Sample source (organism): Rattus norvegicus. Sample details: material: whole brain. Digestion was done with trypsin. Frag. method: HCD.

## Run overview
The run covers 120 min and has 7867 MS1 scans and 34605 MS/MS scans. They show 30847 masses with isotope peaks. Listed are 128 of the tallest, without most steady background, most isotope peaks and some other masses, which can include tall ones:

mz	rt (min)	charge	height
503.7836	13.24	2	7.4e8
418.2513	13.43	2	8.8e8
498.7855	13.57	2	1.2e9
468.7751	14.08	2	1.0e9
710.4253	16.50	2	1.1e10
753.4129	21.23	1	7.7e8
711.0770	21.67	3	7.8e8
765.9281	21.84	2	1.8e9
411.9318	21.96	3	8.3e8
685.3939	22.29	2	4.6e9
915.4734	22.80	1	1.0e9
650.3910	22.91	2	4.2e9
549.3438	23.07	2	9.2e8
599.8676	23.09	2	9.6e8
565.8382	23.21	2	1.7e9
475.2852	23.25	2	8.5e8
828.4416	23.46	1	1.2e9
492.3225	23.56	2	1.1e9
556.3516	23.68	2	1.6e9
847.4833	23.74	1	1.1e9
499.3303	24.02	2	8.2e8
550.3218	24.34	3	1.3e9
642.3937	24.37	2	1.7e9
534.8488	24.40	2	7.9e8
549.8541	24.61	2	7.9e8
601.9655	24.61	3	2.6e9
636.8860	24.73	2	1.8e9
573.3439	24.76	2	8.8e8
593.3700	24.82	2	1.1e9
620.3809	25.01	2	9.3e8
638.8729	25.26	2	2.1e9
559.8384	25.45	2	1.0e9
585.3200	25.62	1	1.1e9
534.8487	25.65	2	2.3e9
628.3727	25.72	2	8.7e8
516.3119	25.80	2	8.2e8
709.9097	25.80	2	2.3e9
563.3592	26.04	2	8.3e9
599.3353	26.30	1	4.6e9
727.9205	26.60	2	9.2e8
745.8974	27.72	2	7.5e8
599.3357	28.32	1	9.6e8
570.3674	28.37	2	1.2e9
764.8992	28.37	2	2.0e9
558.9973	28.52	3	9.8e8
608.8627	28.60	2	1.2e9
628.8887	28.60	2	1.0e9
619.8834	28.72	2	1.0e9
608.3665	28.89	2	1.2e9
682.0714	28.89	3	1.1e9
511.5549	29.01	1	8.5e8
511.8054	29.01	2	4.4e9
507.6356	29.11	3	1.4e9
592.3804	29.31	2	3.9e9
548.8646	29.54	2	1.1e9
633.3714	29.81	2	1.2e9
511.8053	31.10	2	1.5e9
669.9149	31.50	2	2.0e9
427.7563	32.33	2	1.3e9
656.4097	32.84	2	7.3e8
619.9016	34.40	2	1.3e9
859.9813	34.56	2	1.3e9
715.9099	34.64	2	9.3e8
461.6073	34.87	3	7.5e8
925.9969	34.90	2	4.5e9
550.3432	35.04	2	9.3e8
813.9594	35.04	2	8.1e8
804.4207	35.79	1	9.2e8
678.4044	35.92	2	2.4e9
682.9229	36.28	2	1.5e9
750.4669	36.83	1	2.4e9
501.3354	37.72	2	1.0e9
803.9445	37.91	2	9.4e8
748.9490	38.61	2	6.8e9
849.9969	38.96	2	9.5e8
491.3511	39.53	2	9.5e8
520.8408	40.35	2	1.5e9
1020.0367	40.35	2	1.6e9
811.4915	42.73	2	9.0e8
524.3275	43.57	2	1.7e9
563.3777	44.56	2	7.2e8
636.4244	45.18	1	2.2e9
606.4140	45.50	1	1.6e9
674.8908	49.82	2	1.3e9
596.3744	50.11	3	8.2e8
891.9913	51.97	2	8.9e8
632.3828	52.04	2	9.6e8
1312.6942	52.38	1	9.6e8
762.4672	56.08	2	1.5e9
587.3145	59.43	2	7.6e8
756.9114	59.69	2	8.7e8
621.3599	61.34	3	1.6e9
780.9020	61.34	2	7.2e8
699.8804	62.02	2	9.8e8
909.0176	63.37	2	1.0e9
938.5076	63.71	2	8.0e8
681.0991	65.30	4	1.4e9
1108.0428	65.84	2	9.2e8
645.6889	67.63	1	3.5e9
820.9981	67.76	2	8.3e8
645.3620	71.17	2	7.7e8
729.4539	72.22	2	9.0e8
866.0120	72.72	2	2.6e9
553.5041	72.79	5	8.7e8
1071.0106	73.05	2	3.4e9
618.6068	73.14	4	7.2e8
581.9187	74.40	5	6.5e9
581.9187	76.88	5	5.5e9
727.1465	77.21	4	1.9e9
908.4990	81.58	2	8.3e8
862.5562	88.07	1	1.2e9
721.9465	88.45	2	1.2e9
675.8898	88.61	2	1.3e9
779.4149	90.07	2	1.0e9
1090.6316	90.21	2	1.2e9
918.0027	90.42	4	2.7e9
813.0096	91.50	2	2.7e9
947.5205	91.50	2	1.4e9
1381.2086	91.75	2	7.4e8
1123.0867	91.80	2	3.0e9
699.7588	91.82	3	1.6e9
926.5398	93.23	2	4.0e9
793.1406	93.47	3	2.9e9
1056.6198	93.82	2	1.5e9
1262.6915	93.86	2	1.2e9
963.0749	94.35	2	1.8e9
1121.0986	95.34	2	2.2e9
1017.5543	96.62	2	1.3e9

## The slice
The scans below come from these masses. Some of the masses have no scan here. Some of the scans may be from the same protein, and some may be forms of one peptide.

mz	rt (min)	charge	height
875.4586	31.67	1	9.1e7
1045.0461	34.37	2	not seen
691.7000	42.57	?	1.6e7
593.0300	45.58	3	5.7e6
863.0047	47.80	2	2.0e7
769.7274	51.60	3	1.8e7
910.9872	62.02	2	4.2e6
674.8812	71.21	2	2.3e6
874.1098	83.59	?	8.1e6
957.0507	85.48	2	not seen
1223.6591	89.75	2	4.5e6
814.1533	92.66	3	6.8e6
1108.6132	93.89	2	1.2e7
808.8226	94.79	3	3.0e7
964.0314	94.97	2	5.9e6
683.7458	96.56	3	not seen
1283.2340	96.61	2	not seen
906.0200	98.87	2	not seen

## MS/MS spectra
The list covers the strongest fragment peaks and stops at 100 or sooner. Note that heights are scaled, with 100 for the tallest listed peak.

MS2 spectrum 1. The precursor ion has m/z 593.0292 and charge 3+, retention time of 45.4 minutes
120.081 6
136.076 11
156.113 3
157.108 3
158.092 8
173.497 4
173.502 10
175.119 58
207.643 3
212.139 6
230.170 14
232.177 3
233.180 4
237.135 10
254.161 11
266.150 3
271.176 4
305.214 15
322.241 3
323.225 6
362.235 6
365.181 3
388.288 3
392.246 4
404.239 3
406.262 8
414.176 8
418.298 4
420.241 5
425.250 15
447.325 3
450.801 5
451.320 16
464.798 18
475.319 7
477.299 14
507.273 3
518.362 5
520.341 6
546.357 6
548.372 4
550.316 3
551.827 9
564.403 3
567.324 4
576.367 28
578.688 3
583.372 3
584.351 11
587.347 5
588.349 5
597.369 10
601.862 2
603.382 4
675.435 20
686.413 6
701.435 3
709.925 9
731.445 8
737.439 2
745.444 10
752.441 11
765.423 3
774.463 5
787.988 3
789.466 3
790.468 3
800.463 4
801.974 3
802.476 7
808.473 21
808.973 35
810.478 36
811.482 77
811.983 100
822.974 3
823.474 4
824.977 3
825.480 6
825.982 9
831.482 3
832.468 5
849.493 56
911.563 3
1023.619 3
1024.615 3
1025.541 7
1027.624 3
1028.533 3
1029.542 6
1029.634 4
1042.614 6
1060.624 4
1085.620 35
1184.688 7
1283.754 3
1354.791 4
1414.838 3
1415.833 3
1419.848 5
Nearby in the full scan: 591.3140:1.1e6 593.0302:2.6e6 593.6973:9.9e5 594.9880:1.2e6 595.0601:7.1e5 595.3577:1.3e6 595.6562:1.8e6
Peak annotations: 175.119 is y1 +R; 584.351 is y6; 752.441 is y8 +PA; 849.493 is y9 +P; 425.250 is y9^2; 551.827 is y11^2 +PR; 686.413 is y14^2 +AVV; 406.262 is b1 +[+304.2071]-T; 477.299 is b2 +A; 576.367 is b3 +V; 675.435 is b4 +V; 464.798 is b6^2 +PR; 597.369 is b9^2 +PPA; 709.925 is b12^2 +PAG; 745.444 is b13^2 +A; 157.108 is y1-H2O; 158.092 is y1-NH3; 271.176 is y2-NH3; 567.324 is y6-NH3; 832.468 is y9-NH3; 1085.620 is y11-NH3; 1184.688 is y12-NH3; 1283.754 is y13-NH3; 1354.791 is y14-NH3; 911.563 is b6-NH3; 548.372 is a3; 266.150 is PPA internal; 305.214 is tag ion
Top hit: [+304.2071]-TAVVPRPPAPAGALR
Probability correct: 0.99

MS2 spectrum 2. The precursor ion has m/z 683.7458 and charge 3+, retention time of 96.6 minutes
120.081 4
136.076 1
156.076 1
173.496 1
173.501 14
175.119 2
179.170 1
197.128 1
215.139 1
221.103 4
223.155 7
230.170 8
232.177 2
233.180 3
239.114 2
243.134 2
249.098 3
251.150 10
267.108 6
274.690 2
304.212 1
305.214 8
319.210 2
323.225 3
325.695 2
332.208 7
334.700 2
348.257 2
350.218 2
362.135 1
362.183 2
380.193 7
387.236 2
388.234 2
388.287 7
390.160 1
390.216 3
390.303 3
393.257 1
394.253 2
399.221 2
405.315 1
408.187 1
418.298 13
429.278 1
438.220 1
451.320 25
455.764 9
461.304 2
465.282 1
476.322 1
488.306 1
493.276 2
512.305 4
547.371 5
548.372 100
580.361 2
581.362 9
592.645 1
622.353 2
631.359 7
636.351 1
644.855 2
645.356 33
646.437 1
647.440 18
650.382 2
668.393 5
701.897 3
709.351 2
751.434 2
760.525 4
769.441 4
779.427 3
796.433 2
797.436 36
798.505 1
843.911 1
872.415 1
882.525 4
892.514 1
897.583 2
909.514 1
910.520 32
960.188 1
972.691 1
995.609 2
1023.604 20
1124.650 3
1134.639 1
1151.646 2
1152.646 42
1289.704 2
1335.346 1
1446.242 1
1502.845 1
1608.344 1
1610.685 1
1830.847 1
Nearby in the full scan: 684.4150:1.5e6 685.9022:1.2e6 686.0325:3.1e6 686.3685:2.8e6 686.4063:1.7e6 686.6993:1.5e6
Peak annotations: 451.320 is y1 +K[+304.2071]; 548.372 is y2 +P; 274.690 is y2^2; 647.440 is y3 +V; 760.525 is y4 +L; 897.583 is y5 +H; 418.298 is b1 +[+304.2071]-L; 581.362 is b2 +Y; 668.393 is b3 +S; 797.436 is b4 +E; 910.520 is b5 +L; 1023.604 is b6 +L; 1152.646 is b7 +E; 1289.704 is b8 +H; 645.356 is b8^2; 701.897 is b9^2 +L; 751.434 is b10^2 +V; 650.382 is b3-H2O; 779.427 is b4-H2O; 892.514 is b5-H2O; 1134.639 is b7-H2O; 636.351 is b8-H2O^2; 390.303 is a1; 769.441 is a4; 882.525 is a5; 995.609 is a6; 1124.650 is a7; 197.128 is VP internal; 215.139 is EL-CO internal; 223.155 is HL-CO internal; 239.114 is EH-CO internal; 243.134 is EL internal; 249.098 is EH-H2O internal; 251.150 is HL internal; 267.108 is EH internal; 350.218 is HLV internal; 362.183 is LEH-H2O internal; 380.193 is LEH internal; 493.276 is LLEH internal; 136.076 is imm(Y); 305.214 is tag ion
Top hit: [+304.2071]-LYSELLEHLVPK[+304.2071]
Probability correct: 0.99

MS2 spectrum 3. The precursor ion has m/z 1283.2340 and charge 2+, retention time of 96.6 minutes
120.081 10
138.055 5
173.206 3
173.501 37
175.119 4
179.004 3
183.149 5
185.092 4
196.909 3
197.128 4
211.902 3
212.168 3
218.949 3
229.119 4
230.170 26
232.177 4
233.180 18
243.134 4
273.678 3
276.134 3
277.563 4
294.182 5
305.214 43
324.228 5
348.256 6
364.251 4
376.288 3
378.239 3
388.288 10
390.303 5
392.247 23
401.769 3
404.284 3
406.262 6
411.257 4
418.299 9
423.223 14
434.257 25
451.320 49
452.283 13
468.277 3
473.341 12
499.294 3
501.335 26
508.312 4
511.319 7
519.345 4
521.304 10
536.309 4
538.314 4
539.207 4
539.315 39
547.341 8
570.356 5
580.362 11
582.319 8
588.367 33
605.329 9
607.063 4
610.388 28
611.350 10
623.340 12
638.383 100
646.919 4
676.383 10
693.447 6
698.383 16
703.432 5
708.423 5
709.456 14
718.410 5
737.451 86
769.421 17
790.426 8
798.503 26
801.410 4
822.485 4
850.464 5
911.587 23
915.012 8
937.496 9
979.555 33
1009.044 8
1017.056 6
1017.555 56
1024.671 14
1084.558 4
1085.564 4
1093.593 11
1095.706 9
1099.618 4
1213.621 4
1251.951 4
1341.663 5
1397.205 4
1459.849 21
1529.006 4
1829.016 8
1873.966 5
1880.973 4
Peak annotations: 451.320 is y1 +K[+304.2071]; 611.350 is y2 +C[+57.0215]; 698.383 is y3 +S; 769.421 is y4 +A; 979.555 is y6 +PL; 1093.593 is y7 +N; 1829.016 is y14; 915.012 is y14^2; 392.247 is b1 +[+304.2071]-S; 539.315 is b2 +F; 638.383 is b3 +V; 737.451 is b4 +V; 521.304 is b2-H2O; 364.251 is a1; 511.319 is a2; 610.388 is a3; 709.456 is a4; 294.182 is VPP internal; 423.223 is PPVE internal; 536.309 is PPVEL internal; 623.340 is PPVELS internal; 120.081 is imm(F); 305.214 is tag ion
Top hit: [+304.2071]-SFVVPPVELSINPLASC[+57.0215]K[+304.2071]
Probability correct: 0.99

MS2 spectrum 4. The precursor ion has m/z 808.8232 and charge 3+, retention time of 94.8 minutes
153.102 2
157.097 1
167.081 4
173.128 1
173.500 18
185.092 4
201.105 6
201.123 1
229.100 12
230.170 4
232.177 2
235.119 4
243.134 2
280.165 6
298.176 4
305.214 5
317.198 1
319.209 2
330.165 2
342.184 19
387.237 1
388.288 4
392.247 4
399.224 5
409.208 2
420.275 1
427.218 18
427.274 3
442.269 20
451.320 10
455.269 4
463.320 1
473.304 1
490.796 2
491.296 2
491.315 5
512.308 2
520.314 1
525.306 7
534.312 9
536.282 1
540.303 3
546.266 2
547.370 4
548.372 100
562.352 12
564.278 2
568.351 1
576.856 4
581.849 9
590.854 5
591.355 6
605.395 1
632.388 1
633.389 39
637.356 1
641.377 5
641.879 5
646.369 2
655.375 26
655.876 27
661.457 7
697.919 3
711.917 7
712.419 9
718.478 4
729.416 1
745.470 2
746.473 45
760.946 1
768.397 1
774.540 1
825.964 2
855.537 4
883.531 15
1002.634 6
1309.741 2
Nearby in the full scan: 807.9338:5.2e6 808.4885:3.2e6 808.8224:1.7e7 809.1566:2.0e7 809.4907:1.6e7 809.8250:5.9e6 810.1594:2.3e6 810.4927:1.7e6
Peak annotations: 451.320 is y1 +K[+304.2071]; 548.372 is y2 +P; 661.457 is y3 +I; 774.540 is y4 +L; 1002.634 is y6 +PM; 392.247 is b1 +[+304.2071]-S; 491.315 is b2 +V; 562.352 is b3 +A; 633.389 is b4 +A; 746.473 is b5 +I; 883.531 is b6 +H; 442.269 is b6^2; 490.796 is b7^2 +P; 534.312 is b8^2 +S; 590.854 is b9^2 +L; 1309.741 is b10 +E; 655.375 is b10^2; 711.917 is b11^2 +I; 825.964 is b13^2 +PM; 473.304 is b2-H2O; 525.306 is b8-H2O^2; 581.849 is b9-H2O^2; 646.369 is b10-H2O^2; 463.320 is a2; 605.395 is a4; 718.478 is a5; 855.537 is a6; 157.097 is PS-CO internal; 167.081 is PS-H2O internal; 173.128 is SL-CO internal; 185.092 is PS internal; 201.105 is PM-CO internal; 201.123 is SL internal; 229.100 is PM internal; 235.119 is HP internal; 243.134 is LE internal; 280.165 is PSL-H2O internal; 298.176 is PSL internal; 330.165 is SLE internal; 342.184 is IPM internal; 427.218 is PSLE internal; 455.269 is IPML internal; 540.303 is PSLEI internal; 637.356 is PSLEIP internal; 305.214 is tag ion; 491.296 is b7^2 13C; 591.355 is b9^2 13C; 655.876 is b10^2 13C; 712.419 is b11^2 13C
Top hit: [+304.2071]-SVAAIHPSLEIPMLIPK[+304.2071]
Probability correct: 0.99

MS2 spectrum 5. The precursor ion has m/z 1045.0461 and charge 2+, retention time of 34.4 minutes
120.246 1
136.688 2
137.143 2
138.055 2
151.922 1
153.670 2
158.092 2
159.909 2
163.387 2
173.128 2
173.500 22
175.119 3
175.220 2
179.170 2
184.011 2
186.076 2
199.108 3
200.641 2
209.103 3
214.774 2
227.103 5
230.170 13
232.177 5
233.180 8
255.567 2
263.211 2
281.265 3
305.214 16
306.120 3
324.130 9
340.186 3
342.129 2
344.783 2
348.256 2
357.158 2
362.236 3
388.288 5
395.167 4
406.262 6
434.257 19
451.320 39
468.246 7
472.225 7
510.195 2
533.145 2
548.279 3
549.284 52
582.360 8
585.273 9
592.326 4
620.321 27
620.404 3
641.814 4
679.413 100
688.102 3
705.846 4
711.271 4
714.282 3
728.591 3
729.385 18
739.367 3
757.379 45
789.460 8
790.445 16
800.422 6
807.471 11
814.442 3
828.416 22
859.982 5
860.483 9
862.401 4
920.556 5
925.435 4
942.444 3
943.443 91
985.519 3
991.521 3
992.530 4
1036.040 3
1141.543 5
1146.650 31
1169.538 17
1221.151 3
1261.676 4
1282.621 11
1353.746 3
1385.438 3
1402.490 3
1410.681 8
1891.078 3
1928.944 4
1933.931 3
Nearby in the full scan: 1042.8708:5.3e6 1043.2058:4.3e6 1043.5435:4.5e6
Peak annotations: 451.320 is y1 +K[+304.2071]; 582.360 is y2 +M; 679.413 is y3 +P; 807.471 is y4 +Q; 920.556 is y5 +I; 1146.650 is y7 +PE; 1261.676 is y8 +D; 434.257 is b1 +[+304.2071]-E; 549.284 is b2 +D; 620.321 is b3 +A; 757.379 is b4 +H; 828.416 is b5 +A; 943.443 is b6 +D; 472.225 is b6^2; 1169.538 is b8 +PE; 585.273 is b8^2; 1282.621 is b9 +I; 641.814 is b9^2; 1410.681 is b10 +Q; 705.846 is b10^2; 789.460 is y4-H2O; 790.445 is y4-NH3; 739.367 is b4-H2O; 925.435 is b6-H2O; 406.262 is a1; 592.326 is a3; 729.385 is a4; 800.422 is a5; 1141.543 is a8; 1036.040 is precursor-H2O^2; 199.108 is PE-CO internal; 209.103 is AH internal; 227.103 is PE internal; 324.130 is DAH internal; 340.186 is PEI internal; 342.129 is DPE internal; 357.158 is QPM internal; 395.167 is DAHA internal; 468.246 is PEIQ internal; 305.214 is tag ion
Top hit: [+304.2071]-EDAHADPEIQPMK[+304.2071]
Probability correct: 0.99

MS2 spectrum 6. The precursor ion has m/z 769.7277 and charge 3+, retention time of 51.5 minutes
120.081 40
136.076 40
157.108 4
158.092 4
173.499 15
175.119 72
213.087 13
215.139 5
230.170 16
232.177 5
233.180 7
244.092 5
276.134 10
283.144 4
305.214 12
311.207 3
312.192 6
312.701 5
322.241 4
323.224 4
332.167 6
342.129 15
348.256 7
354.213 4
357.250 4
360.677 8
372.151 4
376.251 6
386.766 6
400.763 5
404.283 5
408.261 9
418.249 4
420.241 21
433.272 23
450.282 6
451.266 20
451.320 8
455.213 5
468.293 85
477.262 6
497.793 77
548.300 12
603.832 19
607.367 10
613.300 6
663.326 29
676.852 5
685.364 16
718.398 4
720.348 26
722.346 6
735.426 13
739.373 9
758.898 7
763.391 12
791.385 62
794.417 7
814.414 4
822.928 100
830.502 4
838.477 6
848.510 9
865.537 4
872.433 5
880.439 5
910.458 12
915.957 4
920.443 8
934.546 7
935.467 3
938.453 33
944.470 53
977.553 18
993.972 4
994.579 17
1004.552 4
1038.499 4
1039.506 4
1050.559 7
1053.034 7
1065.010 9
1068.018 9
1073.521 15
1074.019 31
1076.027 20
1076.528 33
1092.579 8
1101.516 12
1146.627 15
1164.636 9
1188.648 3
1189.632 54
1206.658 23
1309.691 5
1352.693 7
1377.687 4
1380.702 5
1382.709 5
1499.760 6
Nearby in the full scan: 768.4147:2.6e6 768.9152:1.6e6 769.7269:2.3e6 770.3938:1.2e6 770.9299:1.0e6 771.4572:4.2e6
Peak annotations: 175.119 is y1 +R; 468.293 is y4 +PPV; 312.701 is y5^2 +R; 865.537 is y7 +IQ; 433.272 is y7^2; 994.579 is y8 +E; 497.793 is y8^2; 1206.658 is y10 +PD; 603.832 is y10^2; 685.364 is y11^2 +Y; 758.898 is y12^2 +F; 794.417 is y13^2 +A; 822.928 is y14^2 +G; 880.439 is y15^2 +D; 915.957 is y16^2 +A; 944.470 is y17^2 +G; 420.241 is b1 +[+304.2071]-D; 477.262 is b2 +G; 548.300 is b3 +A; 663.326 is b4 +D; 720.348 is b5 +G; 791.385 is b6 +A; 938.453 is b7 +F; 1101.516 is b8 +Y; 920.443 is b14^2; 157.108 is y1-H2O; 158.092 is y1-NH3; 354.213 is y3-NH3; 450.282 is y4-H2O; 451.266 is y4-NH3; 607.367 is y5-NH3; 735.426 is y6-NH3; 848.510 is y7-NH3; 977.553 is y8-NH3; 1092.579 is y9-NH3; 1188.648 is y10-H2O; 1189.632 is y10-NH3; 1352.693 is y11-NH3; 676.852 is y11-NH3^2; 1499.760 is y12-NH3; 814.414 is y14-NH3^2; 935.467 is y17-H2O^2; 763.391 is a6; 910.458 is a7; 1073.521 is a8; 213.087 is PD internal; 244.092 is GAD internal; 276.134 is GAF internal; 342.129 is PDE internal; 455.213 is PDEI internal; 739.373 is PDEIQR internal; 120.081 is imm(F); 136.076 is imm(Y); 305.214 is tag ion
Top hit: [+304.2071]-DGADGAFYPDEIQRPPVR
Probability correct: 0.99

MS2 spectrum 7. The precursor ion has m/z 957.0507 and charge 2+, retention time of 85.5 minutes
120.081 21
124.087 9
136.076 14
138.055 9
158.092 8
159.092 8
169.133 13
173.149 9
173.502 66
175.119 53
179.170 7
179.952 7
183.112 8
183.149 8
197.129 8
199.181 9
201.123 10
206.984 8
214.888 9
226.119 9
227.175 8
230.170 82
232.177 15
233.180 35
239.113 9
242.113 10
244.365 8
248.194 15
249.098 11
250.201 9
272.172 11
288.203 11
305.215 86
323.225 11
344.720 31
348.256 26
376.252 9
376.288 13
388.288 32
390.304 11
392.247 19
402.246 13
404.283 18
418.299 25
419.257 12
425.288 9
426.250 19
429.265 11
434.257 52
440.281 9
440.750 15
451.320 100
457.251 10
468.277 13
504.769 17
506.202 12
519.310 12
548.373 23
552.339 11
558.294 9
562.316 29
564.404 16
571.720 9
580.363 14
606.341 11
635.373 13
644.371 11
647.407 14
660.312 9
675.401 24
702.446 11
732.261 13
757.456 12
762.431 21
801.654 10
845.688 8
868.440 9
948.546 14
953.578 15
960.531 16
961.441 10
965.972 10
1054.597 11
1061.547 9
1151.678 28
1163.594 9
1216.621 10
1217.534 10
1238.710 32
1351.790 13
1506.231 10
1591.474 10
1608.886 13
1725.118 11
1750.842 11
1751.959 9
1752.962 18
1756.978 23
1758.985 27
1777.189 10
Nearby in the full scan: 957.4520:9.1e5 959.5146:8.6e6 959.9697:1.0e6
Peak annotations: 175.119 is y1 +R; 402.246 is y3 +IN; 644.371 is y5 +LE; 757.456 is y6 +L; 953.578 is y8 +PV; 1151.678 is y10 +PT; 1238.710 is y11 +S; 1351.790 is y12 +L; 434.257 is b1 +[+304.2071]-E; 562.316 is b2 +Q; 675.401 is b3 +L; 762.431 is b4 +S; 960.531 is b6 +PT; 158.092 is y1-NH3; 647.407 is a3; 948.546 is precursor-NH3^2; 552.339 is PVLLE internal; 305.215 is tag ion
Top hit: [+304.2071]-EQLSPTPVLLEINR
Probability correct: 0.98

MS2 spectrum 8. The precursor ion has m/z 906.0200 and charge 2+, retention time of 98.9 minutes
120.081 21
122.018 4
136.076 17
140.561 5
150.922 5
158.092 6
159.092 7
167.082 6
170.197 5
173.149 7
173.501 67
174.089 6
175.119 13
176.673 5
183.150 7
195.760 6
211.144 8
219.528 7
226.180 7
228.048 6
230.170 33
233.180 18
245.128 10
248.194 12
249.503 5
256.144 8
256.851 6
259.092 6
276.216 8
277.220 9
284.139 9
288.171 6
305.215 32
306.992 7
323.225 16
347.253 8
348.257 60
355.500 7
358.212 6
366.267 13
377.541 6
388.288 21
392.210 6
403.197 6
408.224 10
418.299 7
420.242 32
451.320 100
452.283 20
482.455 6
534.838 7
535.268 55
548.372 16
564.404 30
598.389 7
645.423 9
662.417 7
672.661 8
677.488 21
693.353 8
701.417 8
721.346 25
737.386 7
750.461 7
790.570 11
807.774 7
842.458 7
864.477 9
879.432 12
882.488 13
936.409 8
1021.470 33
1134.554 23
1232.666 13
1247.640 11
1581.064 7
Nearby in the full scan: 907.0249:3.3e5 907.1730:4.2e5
Peak annotations: 451.320 is y1 +K[+304.2071]; 564.404 is y2 +L; 677.488 is y3 +L; 790.570 is y4 +L; 420.242 is b1 +[+304.2071]-D; 535.268 is b2 +D; 721.346 is b3 +W; 1021.470 is b5 +WN; 1134.554 is b6 +L; 1247.640 is b7 +L; 693.353 is a3; 159.092 is imm(W); 305.215 is tag ion
Top hit: [+304.2071]-DDWWNLLLK[+304.2071]
Probability correct: 0.99

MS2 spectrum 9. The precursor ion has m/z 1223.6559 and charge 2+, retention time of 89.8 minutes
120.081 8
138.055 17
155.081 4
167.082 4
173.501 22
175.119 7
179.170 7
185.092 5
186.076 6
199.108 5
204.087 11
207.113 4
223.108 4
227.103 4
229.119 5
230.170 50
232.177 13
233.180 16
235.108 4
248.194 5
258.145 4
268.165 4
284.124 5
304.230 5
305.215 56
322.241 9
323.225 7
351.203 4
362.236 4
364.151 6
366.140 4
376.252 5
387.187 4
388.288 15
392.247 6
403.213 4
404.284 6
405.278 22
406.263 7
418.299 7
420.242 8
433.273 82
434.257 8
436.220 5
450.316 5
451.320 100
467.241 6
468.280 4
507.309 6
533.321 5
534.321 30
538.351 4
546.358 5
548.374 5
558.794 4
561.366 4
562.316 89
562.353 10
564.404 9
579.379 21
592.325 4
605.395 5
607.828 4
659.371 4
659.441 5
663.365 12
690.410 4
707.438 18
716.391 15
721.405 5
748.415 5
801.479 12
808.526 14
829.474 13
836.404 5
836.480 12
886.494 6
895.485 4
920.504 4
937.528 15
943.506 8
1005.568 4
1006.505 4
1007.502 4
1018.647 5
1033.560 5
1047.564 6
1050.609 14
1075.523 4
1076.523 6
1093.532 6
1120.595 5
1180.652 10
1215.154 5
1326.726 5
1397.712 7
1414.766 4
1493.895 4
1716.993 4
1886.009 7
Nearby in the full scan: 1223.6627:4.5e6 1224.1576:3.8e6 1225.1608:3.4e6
Peak annotations: 451.320 is y1 +K[+304.2071]; 579.379 is y2 +Q; 707.438 is y3 +Q; 836.480 is y4 +E; 937.528 is y5 +T; 1050.609 is y6 +L; 1326.726 is y8 +FE; 433.273 is b1 +[+304.2071]-Q; 562.316 is b2 +E; 659.371 is b3 +P; 716.391 is b4 +G; 829.474 is b5 +L; 886.494 is b6 +G; 1033.560 is b7 +F; 1120.595 is b8 +S; 561.366 is y2-H2O; 562.353 is y2-NH3; 690.410 is y3-NH3; 920.504 is y5-NH3; 405.278 is a1; 534.321 is a2; 801.479 is a5; 1005.568 is a7; 1215.154 is precursor-NH3^2; 155.081 is PG internal; 199.108 is EP-CO internal; 207.113 is FS-CO internal; 227.103 is EP internal; 235.108 is FS internal; 268.165 is PGL internal; 284.124 is EPG internal; 364.151 is SFE internal; 120.081 is imm(F); 305.215 is tag ion
Top hit: [+304.2071]-QEPGLGFSFELTEQQK[+304.2071]
Probability correct: 0.99

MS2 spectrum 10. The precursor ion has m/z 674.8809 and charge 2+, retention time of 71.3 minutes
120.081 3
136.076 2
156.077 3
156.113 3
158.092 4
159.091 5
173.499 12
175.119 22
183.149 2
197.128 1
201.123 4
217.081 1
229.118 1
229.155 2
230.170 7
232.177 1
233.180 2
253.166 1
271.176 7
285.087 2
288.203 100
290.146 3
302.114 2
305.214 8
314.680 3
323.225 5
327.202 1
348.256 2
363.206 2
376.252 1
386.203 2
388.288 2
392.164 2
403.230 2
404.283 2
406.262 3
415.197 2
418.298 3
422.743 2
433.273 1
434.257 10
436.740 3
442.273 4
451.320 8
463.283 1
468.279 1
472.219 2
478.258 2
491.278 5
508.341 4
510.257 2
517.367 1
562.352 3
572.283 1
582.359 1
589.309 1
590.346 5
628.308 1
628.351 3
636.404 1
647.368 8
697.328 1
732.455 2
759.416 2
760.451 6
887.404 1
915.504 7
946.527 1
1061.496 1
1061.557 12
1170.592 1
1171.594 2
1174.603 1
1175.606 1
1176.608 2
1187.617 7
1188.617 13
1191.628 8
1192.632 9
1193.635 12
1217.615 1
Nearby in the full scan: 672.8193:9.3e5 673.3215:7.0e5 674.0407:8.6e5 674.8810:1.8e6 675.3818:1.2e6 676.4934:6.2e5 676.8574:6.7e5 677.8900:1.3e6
Peak annotations: 175.119 is y1 +R; 288.203 is y2 +I; 403.230 is y3 +D; 589.309 is y4 +W; 759.416 is y6 +GL; 915.504 is y8 +GV; 434.257 is b1 +[+304.2071]-E; 491.278 is b2 +G; 590.346 is b3 +V; 647.368 is b4 +G; 760.451 is b5 +L; 946.527 is b6 +W; 1061.557 is b7 +D; 158.092 is y1-NH3; 271.176 is y2-NH3; 386.203 is y3-NH3; 572.283 is y4-NH3; 406.262 is a1; 463.283 is a2; 562.352 is a3; 732.455 is a5; 201.123 is DI-CO internal; 229.118 is DI internal; 302.114 is WD internal; 327.202 is GVGL internal; 415.197 is LWD internal; 472.219 is GLWD internal; 159.091 is imm(W); 305.214 is tag ion
Top hit: [+304.2071]-EGVGLWDIR
Probability correct: 0.99

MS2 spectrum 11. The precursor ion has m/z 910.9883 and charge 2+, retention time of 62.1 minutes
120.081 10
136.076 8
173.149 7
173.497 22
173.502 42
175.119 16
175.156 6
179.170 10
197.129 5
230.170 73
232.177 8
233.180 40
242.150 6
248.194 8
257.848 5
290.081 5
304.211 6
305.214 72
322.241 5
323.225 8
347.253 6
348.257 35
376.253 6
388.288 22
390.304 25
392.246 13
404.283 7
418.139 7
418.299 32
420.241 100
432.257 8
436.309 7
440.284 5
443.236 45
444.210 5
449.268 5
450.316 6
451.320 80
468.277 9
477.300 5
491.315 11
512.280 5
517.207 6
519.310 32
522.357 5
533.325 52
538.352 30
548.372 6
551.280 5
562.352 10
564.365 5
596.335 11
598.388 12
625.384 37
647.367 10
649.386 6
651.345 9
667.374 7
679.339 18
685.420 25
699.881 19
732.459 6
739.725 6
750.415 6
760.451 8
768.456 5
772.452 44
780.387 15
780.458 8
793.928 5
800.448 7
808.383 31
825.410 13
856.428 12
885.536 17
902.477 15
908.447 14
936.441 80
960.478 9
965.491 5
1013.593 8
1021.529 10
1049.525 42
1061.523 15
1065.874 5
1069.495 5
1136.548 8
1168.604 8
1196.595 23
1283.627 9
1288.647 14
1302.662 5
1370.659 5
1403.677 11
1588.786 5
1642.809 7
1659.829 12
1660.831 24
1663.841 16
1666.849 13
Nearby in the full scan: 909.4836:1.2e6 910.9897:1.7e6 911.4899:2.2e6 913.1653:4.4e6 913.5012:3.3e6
Peak annotations: 451.320 is y1 +K[+304.2071]; 538.352 is y2 +S; 625.384 is y3 +S; 772.452 is y4 +F; 885.536 is y5 +I; 1013.593 is y6 +Q; 1302.662 is y8 +C[+57.0215]E; 420.241 is b1 +[+304.2071]-D; 519.310 is b2 +V; 679.339 is b3 +C[+57.0215]; 808.383 is b4 +E; 936.441 is b5 +Q; 1049.525 is b6 +I; 1196.595 is b7 +F; 1283.627 is b8 +S; 1370.659 is b9 +S; 392.246 is a1; 491.315 is a2; 651.345 is a3; 780.387 is a4; 908.447 is a5; 1021.529 is a6; 1168.604 is a7; 902.477 is precursor-NH3^2; 418.139 is C[+57.0215]EQ internal; 517.207 is VC[+57.0215]EQ internal; 120.081 is imm(F); 305.214 is tag ion
Top hit: [+304.2071]-DVC[+57.0215]EQIFSSK[+304.2071]
Probability correct: 0.99

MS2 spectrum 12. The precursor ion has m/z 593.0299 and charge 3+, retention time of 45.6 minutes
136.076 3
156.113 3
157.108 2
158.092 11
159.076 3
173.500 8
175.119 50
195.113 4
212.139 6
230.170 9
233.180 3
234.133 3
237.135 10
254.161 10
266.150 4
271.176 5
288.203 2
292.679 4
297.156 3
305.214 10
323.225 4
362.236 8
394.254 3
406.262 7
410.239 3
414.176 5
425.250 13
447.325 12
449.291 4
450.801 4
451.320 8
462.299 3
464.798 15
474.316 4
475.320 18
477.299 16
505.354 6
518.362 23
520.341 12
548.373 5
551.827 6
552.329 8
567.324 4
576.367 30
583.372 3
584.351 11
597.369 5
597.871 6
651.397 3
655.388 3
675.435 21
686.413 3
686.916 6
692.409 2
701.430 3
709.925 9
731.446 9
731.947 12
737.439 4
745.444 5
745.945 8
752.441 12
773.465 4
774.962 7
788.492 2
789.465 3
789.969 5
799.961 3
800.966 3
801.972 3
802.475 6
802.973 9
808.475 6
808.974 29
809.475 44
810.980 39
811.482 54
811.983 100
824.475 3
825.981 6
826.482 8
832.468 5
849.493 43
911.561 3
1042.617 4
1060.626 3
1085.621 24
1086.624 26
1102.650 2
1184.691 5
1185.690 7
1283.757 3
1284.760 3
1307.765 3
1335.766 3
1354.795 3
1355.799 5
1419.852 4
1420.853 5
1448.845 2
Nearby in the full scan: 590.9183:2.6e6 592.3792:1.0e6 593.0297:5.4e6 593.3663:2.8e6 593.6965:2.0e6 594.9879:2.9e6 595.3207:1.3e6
The same precursor as scan 1 and at about the same time. Shared peaks include that scan's b13^2, y1, y6, y8, y9, y9^2, y11^2 and y14^2.
Peak annotations: 175.119 is y1 +R; 288.203 is y2 +L; 584.351 is y6; 292.679 is y6^2; 655.388 is y7 +A; 752.441 is y8 +P; 849.493 is y9 +P; 425.250 is y9^2; 1102.650 is y11 +PR; 551.827 is y11^2; 686.413 is y14^2 +AVV; 406.262 is b1 +[+304.2071]-T; 477.299 is b2 +A; 576.367 is b3 +V; 675.435 is b4 +V; 464.798 is b6^2 +PR; 597.369 is b9^2 +PPA; 709.925 is b12^2 +PAG; 745.444 is b13^2 +A; 157.108 is y1-H2O; 158.092 is y1-NH3; 271.176 is y2-NH3; 567.324 is y6-NH3; 832.468 is y9-NH3; 1085.621 is y11-NH3; 1184.691 is y12-NH3; 1283.757 is y13-NH3; 1354.795 is y14-NH3; 911.561 is b6-NH3; 548.373 is a3; 266.150 is PPA internal; 297.156 is APAG internal; 410.239 is PAGAL internal; 305.214 is tag ion; 552.329 is y11^2 13C; 597.871 is b9^2 13C; 745.945 is b13^2 13C; 1086.624 is y11-NH3 13C; 1284.760 is y13-NH3 13C
Top hit: [+304.2071]-TAVVPRPPAPAGALR
Probability correct: 0.99

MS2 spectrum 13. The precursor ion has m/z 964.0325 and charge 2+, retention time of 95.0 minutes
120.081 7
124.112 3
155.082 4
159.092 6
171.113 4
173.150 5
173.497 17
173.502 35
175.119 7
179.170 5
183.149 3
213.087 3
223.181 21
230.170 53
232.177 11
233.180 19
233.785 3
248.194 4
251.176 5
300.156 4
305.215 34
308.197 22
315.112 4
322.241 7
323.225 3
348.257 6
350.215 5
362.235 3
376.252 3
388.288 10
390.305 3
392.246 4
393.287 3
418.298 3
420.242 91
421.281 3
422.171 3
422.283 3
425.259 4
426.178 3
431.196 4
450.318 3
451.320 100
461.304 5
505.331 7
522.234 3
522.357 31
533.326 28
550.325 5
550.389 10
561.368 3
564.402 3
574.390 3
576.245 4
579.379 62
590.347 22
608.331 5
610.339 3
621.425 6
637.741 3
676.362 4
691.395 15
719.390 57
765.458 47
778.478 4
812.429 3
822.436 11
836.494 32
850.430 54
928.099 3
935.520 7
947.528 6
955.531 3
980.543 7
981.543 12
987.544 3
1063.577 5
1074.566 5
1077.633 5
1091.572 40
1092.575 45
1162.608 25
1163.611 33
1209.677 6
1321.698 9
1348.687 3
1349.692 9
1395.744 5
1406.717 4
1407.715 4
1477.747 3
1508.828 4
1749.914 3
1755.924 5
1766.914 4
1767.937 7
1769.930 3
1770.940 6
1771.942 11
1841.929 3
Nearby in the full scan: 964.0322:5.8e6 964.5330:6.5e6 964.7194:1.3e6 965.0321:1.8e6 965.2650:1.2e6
Peak annotations: 451.320 is y1 +K[+304.2071]; 522.357 is y2 +A; 579.379 is y3 +G; 765.458 is y4 +W; 836.494 is y5 +A; 1077.633 is y7 +LQ; 420.242 is b1 +[+304.2071]-D; 533.326 is b2 +L; 590.347 is b3 +G; 719.390 is b4 +E; 850.430 is b5 +M; 1091.572 is b7 +LQ; 1162.608 is b8 +A; 1348.687 is b9 +W; 561.368 is y3-H2O; 947.528 is y6-NH3; 392.246 is a1; 505.331 is a2; 691.395 is a4; 822.436 is a5; 1063.577 is a7; 171.113 is LG internal; 300.156 is LGE internal; 431.196 is LGEM internal; 159.092 is imm(W); 305.215 is tag ion; 1092.575 is b7 13C; 1163.611 is b8 13C
Top hit: [+304.2071]-DLGEMLQAWGAK[+304.2071]
Probability correct: 0.99

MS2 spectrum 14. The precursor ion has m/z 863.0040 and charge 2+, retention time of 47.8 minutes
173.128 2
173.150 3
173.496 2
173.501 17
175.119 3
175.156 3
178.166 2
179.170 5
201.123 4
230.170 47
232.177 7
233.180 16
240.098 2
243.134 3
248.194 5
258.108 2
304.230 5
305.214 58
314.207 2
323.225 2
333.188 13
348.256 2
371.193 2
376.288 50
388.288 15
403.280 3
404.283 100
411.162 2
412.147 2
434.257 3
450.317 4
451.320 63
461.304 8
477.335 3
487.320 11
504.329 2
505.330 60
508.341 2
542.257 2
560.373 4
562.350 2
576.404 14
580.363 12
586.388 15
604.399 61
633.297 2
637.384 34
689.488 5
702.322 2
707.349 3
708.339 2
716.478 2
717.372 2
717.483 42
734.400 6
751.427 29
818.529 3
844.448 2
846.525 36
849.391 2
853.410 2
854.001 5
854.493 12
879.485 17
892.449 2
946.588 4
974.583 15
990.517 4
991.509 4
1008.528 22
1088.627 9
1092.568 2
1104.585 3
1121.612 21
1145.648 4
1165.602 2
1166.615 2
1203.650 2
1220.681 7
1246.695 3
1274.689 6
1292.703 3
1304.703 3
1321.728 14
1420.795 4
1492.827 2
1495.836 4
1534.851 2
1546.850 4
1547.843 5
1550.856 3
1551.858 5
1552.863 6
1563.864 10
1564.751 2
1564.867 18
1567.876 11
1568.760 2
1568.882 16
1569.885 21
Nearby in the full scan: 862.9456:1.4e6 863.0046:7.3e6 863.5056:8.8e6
Peak annotations: 451.320 is y1 +K[+304.2071]; 580.363 is y2 +E; 637.384 is y3 +G; 751.427 is y4 +N; 879.485 is y5 +Q; 1008.528 is y6 +E; 1121.612 is y7 +L; 1220.681 is y8 +V; 1321.728 is y9 +T; 404.283 is b1 +[+304.2071]-V; 505.330 is b2 +T; 604.399 is b3 +V; 717.483 is b4 +L; 846.525 is b5 +E; 974.583 is b6 +Q; 1088.627 is b7 +N; 1145.648 is b8 +G; 1274.689 is b9 +E; 562.350 is y2-H2O; 734.400 is y4-NH3; 990.517 is y6-H2O; 991.509 is y6-NH3; 1104.585 is y7-NH3; 1203.650 is y8-NH3; 1304.703 is y9-NH3; 487.320 is b2-H2O; 586.388 is b3-H2O; 376.288 is a1; 477.335 is a2; 576.404 is a3; 689.488 is a4; 818.529 is a5; 946.588 is a6; 1246.695 is a9; 854.001 is precursor-H2O^2; 854.493 is precursor-NH3^2; 173.128 is TV-CO internal; 201.123 is TV internal; 240.098 is EQ-H2O internal; 243.134 is LE internal; 258.108 is EQ internal; 314.207 is TVL internal; 371.193 is LEQ internal; 305.214 is tag ion
Top hit: [+304.2071]-VTVLEQNGEK[+304.2071]
Probability correct: 0.99

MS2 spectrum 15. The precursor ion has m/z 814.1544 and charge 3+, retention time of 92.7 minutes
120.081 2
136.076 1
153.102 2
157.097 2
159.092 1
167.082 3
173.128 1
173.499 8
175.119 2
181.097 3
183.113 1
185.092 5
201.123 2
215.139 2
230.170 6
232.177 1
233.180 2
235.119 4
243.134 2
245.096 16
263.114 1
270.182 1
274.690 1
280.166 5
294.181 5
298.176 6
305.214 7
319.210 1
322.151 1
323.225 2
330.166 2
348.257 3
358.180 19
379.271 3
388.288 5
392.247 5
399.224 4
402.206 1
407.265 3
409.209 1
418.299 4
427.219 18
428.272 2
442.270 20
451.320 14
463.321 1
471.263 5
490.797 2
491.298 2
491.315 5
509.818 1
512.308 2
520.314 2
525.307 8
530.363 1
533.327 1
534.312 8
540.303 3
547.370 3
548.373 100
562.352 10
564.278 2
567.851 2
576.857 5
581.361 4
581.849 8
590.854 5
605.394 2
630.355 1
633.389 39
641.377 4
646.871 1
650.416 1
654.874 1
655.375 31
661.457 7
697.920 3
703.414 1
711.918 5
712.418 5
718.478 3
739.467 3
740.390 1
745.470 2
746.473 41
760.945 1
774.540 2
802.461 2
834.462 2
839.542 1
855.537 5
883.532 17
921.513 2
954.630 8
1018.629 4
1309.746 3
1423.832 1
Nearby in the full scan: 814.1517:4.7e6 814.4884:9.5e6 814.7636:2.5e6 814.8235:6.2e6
Relative to scan 4, the neutral mass is about 15.99 Da heavier. Recurring here: scan 4's b9^2, b10, b10^2, b11^2, y1, y2, y3 and y4. Moved by the same mass: that scan's y6 to 1018.629.
Peak annotations: 451.320 is y1 +K[+304.2071]; 548.373 is y2 +P; 274.690 is y2^2; 661.457 is y3 +I; 774.540 is y4 +L; 1018.629 is y6 +PM[+15.9949]; 509.818 is y6^2; 392.247 is b1 +[+304.2071]-S; 491.315 is b2 +V; 562.352 is b3 +A; 633.389 is b4 +A; 746.473 is b5 +I; 883.532 is b6 +H; 442.270 is b6^2; 490.797 is b7^2 +P; 534.312 is b8^2 +S; 590.854 is b9^2 +L; 1309.746 is b10 +E; 655.375 is b10^2; 711.918 is b11^2 +I; 530.363 is y2-H2O; 954.630 is y6-CH4SO; 525.307 is b8-H2O^2; 581.849 is b9-H2O^2; 463.321 is a2; 605.394 is a4; 718.478 is a5; 855.537 is a6; 157.097 is PS-CO internal; 167.082 is PS-H2O internal; 173.128 is SL-CO internal; 183.113 is SL-H2O internal; 185.092 is PS internal; 201.123 is SL internal; 215.139 is LE-CO internal; 235.119 is HP internal; 243.134 is LE internal; 245.096 is PM[+15.9949] internal; 280.166 is PSL-H2O internal; 298.176 is PSL internal; 322.151 is HPS internal; 330.166 is SLE internal; 358.180 is IPM[+15.9949] internal; 427.219 is PSLE internal; 471.263 is IPM[+15.9949]L internal; 540.303 is PSLEI internal; 305.214 is tag ion; 491.298 is b7^2 13C; 712.418 is b11^2 13C
Top hit: [+304.2071]-SVAAIHPSLEIPM[+15.9949]LIPK[+304.2071]
Probability correct: 0.99

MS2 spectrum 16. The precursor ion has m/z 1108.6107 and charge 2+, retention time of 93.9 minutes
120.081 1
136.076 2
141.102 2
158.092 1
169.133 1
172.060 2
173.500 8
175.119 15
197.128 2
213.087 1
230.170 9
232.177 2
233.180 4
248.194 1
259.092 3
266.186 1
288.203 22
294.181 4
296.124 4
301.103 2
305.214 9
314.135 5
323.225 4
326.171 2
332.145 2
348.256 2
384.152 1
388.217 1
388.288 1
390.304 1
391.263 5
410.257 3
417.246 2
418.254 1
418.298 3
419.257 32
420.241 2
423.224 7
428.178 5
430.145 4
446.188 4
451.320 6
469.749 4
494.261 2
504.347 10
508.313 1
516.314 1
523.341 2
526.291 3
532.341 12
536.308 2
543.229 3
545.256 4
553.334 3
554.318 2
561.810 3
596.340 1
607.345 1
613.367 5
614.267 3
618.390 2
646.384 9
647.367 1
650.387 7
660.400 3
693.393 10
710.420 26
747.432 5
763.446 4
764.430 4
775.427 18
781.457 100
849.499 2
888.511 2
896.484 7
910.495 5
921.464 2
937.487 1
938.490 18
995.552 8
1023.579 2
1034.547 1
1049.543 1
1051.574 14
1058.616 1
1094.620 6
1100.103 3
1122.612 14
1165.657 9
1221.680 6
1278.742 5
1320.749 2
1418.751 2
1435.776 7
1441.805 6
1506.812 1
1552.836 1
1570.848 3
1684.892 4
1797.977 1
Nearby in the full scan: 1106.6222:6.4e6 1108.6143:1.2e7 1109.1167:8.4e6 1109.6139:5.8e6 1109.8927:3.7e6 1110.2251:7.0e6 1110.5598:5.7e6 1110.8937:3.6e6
Peak annotations: 175.119 is y1 +R; 288.203 is y2 +L; 417.246 is y3 +E; 516.314 is y4 +V; 613.367 is y5 +P; 710.420 is y6 +P; 781.457 is y7 +A; 896.484 is y8 +D; 995.552 is y9 +V; 1094.620 is y10 +V; 1165.657 is y11 +A; 1278.742 is y12 +L; 1441.805 is y13 +Y; 1570.848 is y14 +E; 1684.892 is y15 +N; 1797.977 is y16 +I; 419.257 is b1 +[+304.2071]-N; 532.341 is b2 +I; 646.384 is b3 +N; 775.427 is b4 +E; 938.490 is b5 +Y; 1051.574 is b6 +L; 1122.612 is b7 +A; 1221.680 is b8 +V; 1320.749 is b9 +V; 1435.776 is b10 +D; 1506.812 is b11 +A; 158.092 is y1-NH3; 596.340 is y5-NH3; 693.393 is y6-NH3; 763.446 is y7-H2O; 764.430 is y7-NH3; 1552.836 is y14-H2O; 921.464 is b5-NH3; 1034.547 is b6-NH3; 1418.751 is b10-NH3; 391.263 is a1; 504.347 is a2; 618.390 is a3; 747.432 is a4; 910.495 is a5; 1023.579 is a6; 1100.103 is precursor-NH3^2; 169.133 is PV-CO internal; 197.128 is PV internal; 294.181 is PPV internal; 326.171 is PVE internal; 423.224 is PPVE internal; 536.308 is PPVEL internal; 136.076 is imm(Y); 305.214 is tag ion
Top hit: [+304.2071]-NINEYLAVVDAPPVELR
Probability correct: 0.99

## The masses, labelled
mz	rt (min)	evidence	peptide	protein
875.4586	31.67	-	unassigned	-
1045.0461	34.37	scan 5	[+304.2071]-EDAHADPEIQPMK[+304.2071]	Nrcam
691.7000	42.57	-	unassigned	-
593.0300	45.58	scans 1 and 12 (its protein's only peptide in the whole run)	[+304.2071]-TAVVPRPPAPAGALR	Kcnab3 (rests on one peptide)
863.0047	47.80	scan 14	[+304.2071]-VTVLEQNGEK[+304.2071]	Chmp7
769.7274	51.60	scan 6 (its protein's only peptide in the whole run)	[+304.2071]-DGADGAFYPDEIQRPPVR	Tax1bp1 (rests on one peptide)
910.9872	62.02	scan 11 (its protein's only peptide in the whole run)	[+304.2071]-DVC[+57.0215]EQIFSSK[+304.2071]	Reck (rests on one peptide)
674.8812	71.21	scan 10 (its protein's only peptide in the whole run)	[+304.2071]-EGVGLWDIR	Dcaf5 (rests on one peptide)
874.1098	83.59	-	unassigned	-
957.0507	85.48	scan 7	[+304.2071]-EQLSPTPVLLEINR	Astn2
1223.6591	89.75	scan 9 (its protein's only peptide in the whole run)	[+304.2071]-QEPGLGFSFELTEQQK[+304.2071]	Acadm (rests on one peptide)
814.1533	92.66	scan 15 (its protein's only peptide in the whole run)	[+304.2071]-SVAAIHPSLEIPM[+15.9949]LIPK[+304.2071]	Prpsap2 (rests on one peptide)
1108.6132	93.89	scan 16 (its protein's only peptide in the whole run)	[+304.2071]-NINEYLAVVDAPPVELR	Foxred1 (rests on one peptide)
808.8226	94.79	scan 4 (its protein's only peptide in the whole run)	[+304.2071]-SVAAIHPSLEIPMLIPK[+304.2071]	Prpsap2 (rests on one peptide)
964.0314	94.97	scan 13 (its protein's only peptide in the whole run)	[+304.2071]-DLGEMLQAWGAK[+304.2071]	Ccdc22 (rests on one peptide)
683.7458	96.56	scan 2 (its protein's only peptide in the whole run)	[+304.2071]-LYSELLEHLVPK[+304.2071]	Mtrf1 (rests on one peptide)
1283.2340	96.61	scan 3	[+304.2071]-SFVVPPVELSINPLASC[+57.0215]K[+304.2071]	Astn2
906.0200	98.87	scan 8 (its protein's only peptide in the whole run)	[+304.2071]-DDWWNLLLK[+304.2071]	Gtf3c3 (rests on one peptide)

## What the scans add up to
- Scans 3 and 7: 2 peptides of Astrotactin-2 (Astn2, A0A096MK06). These scans cover residues 615-632 and 1011-1024 of its 1354 residues.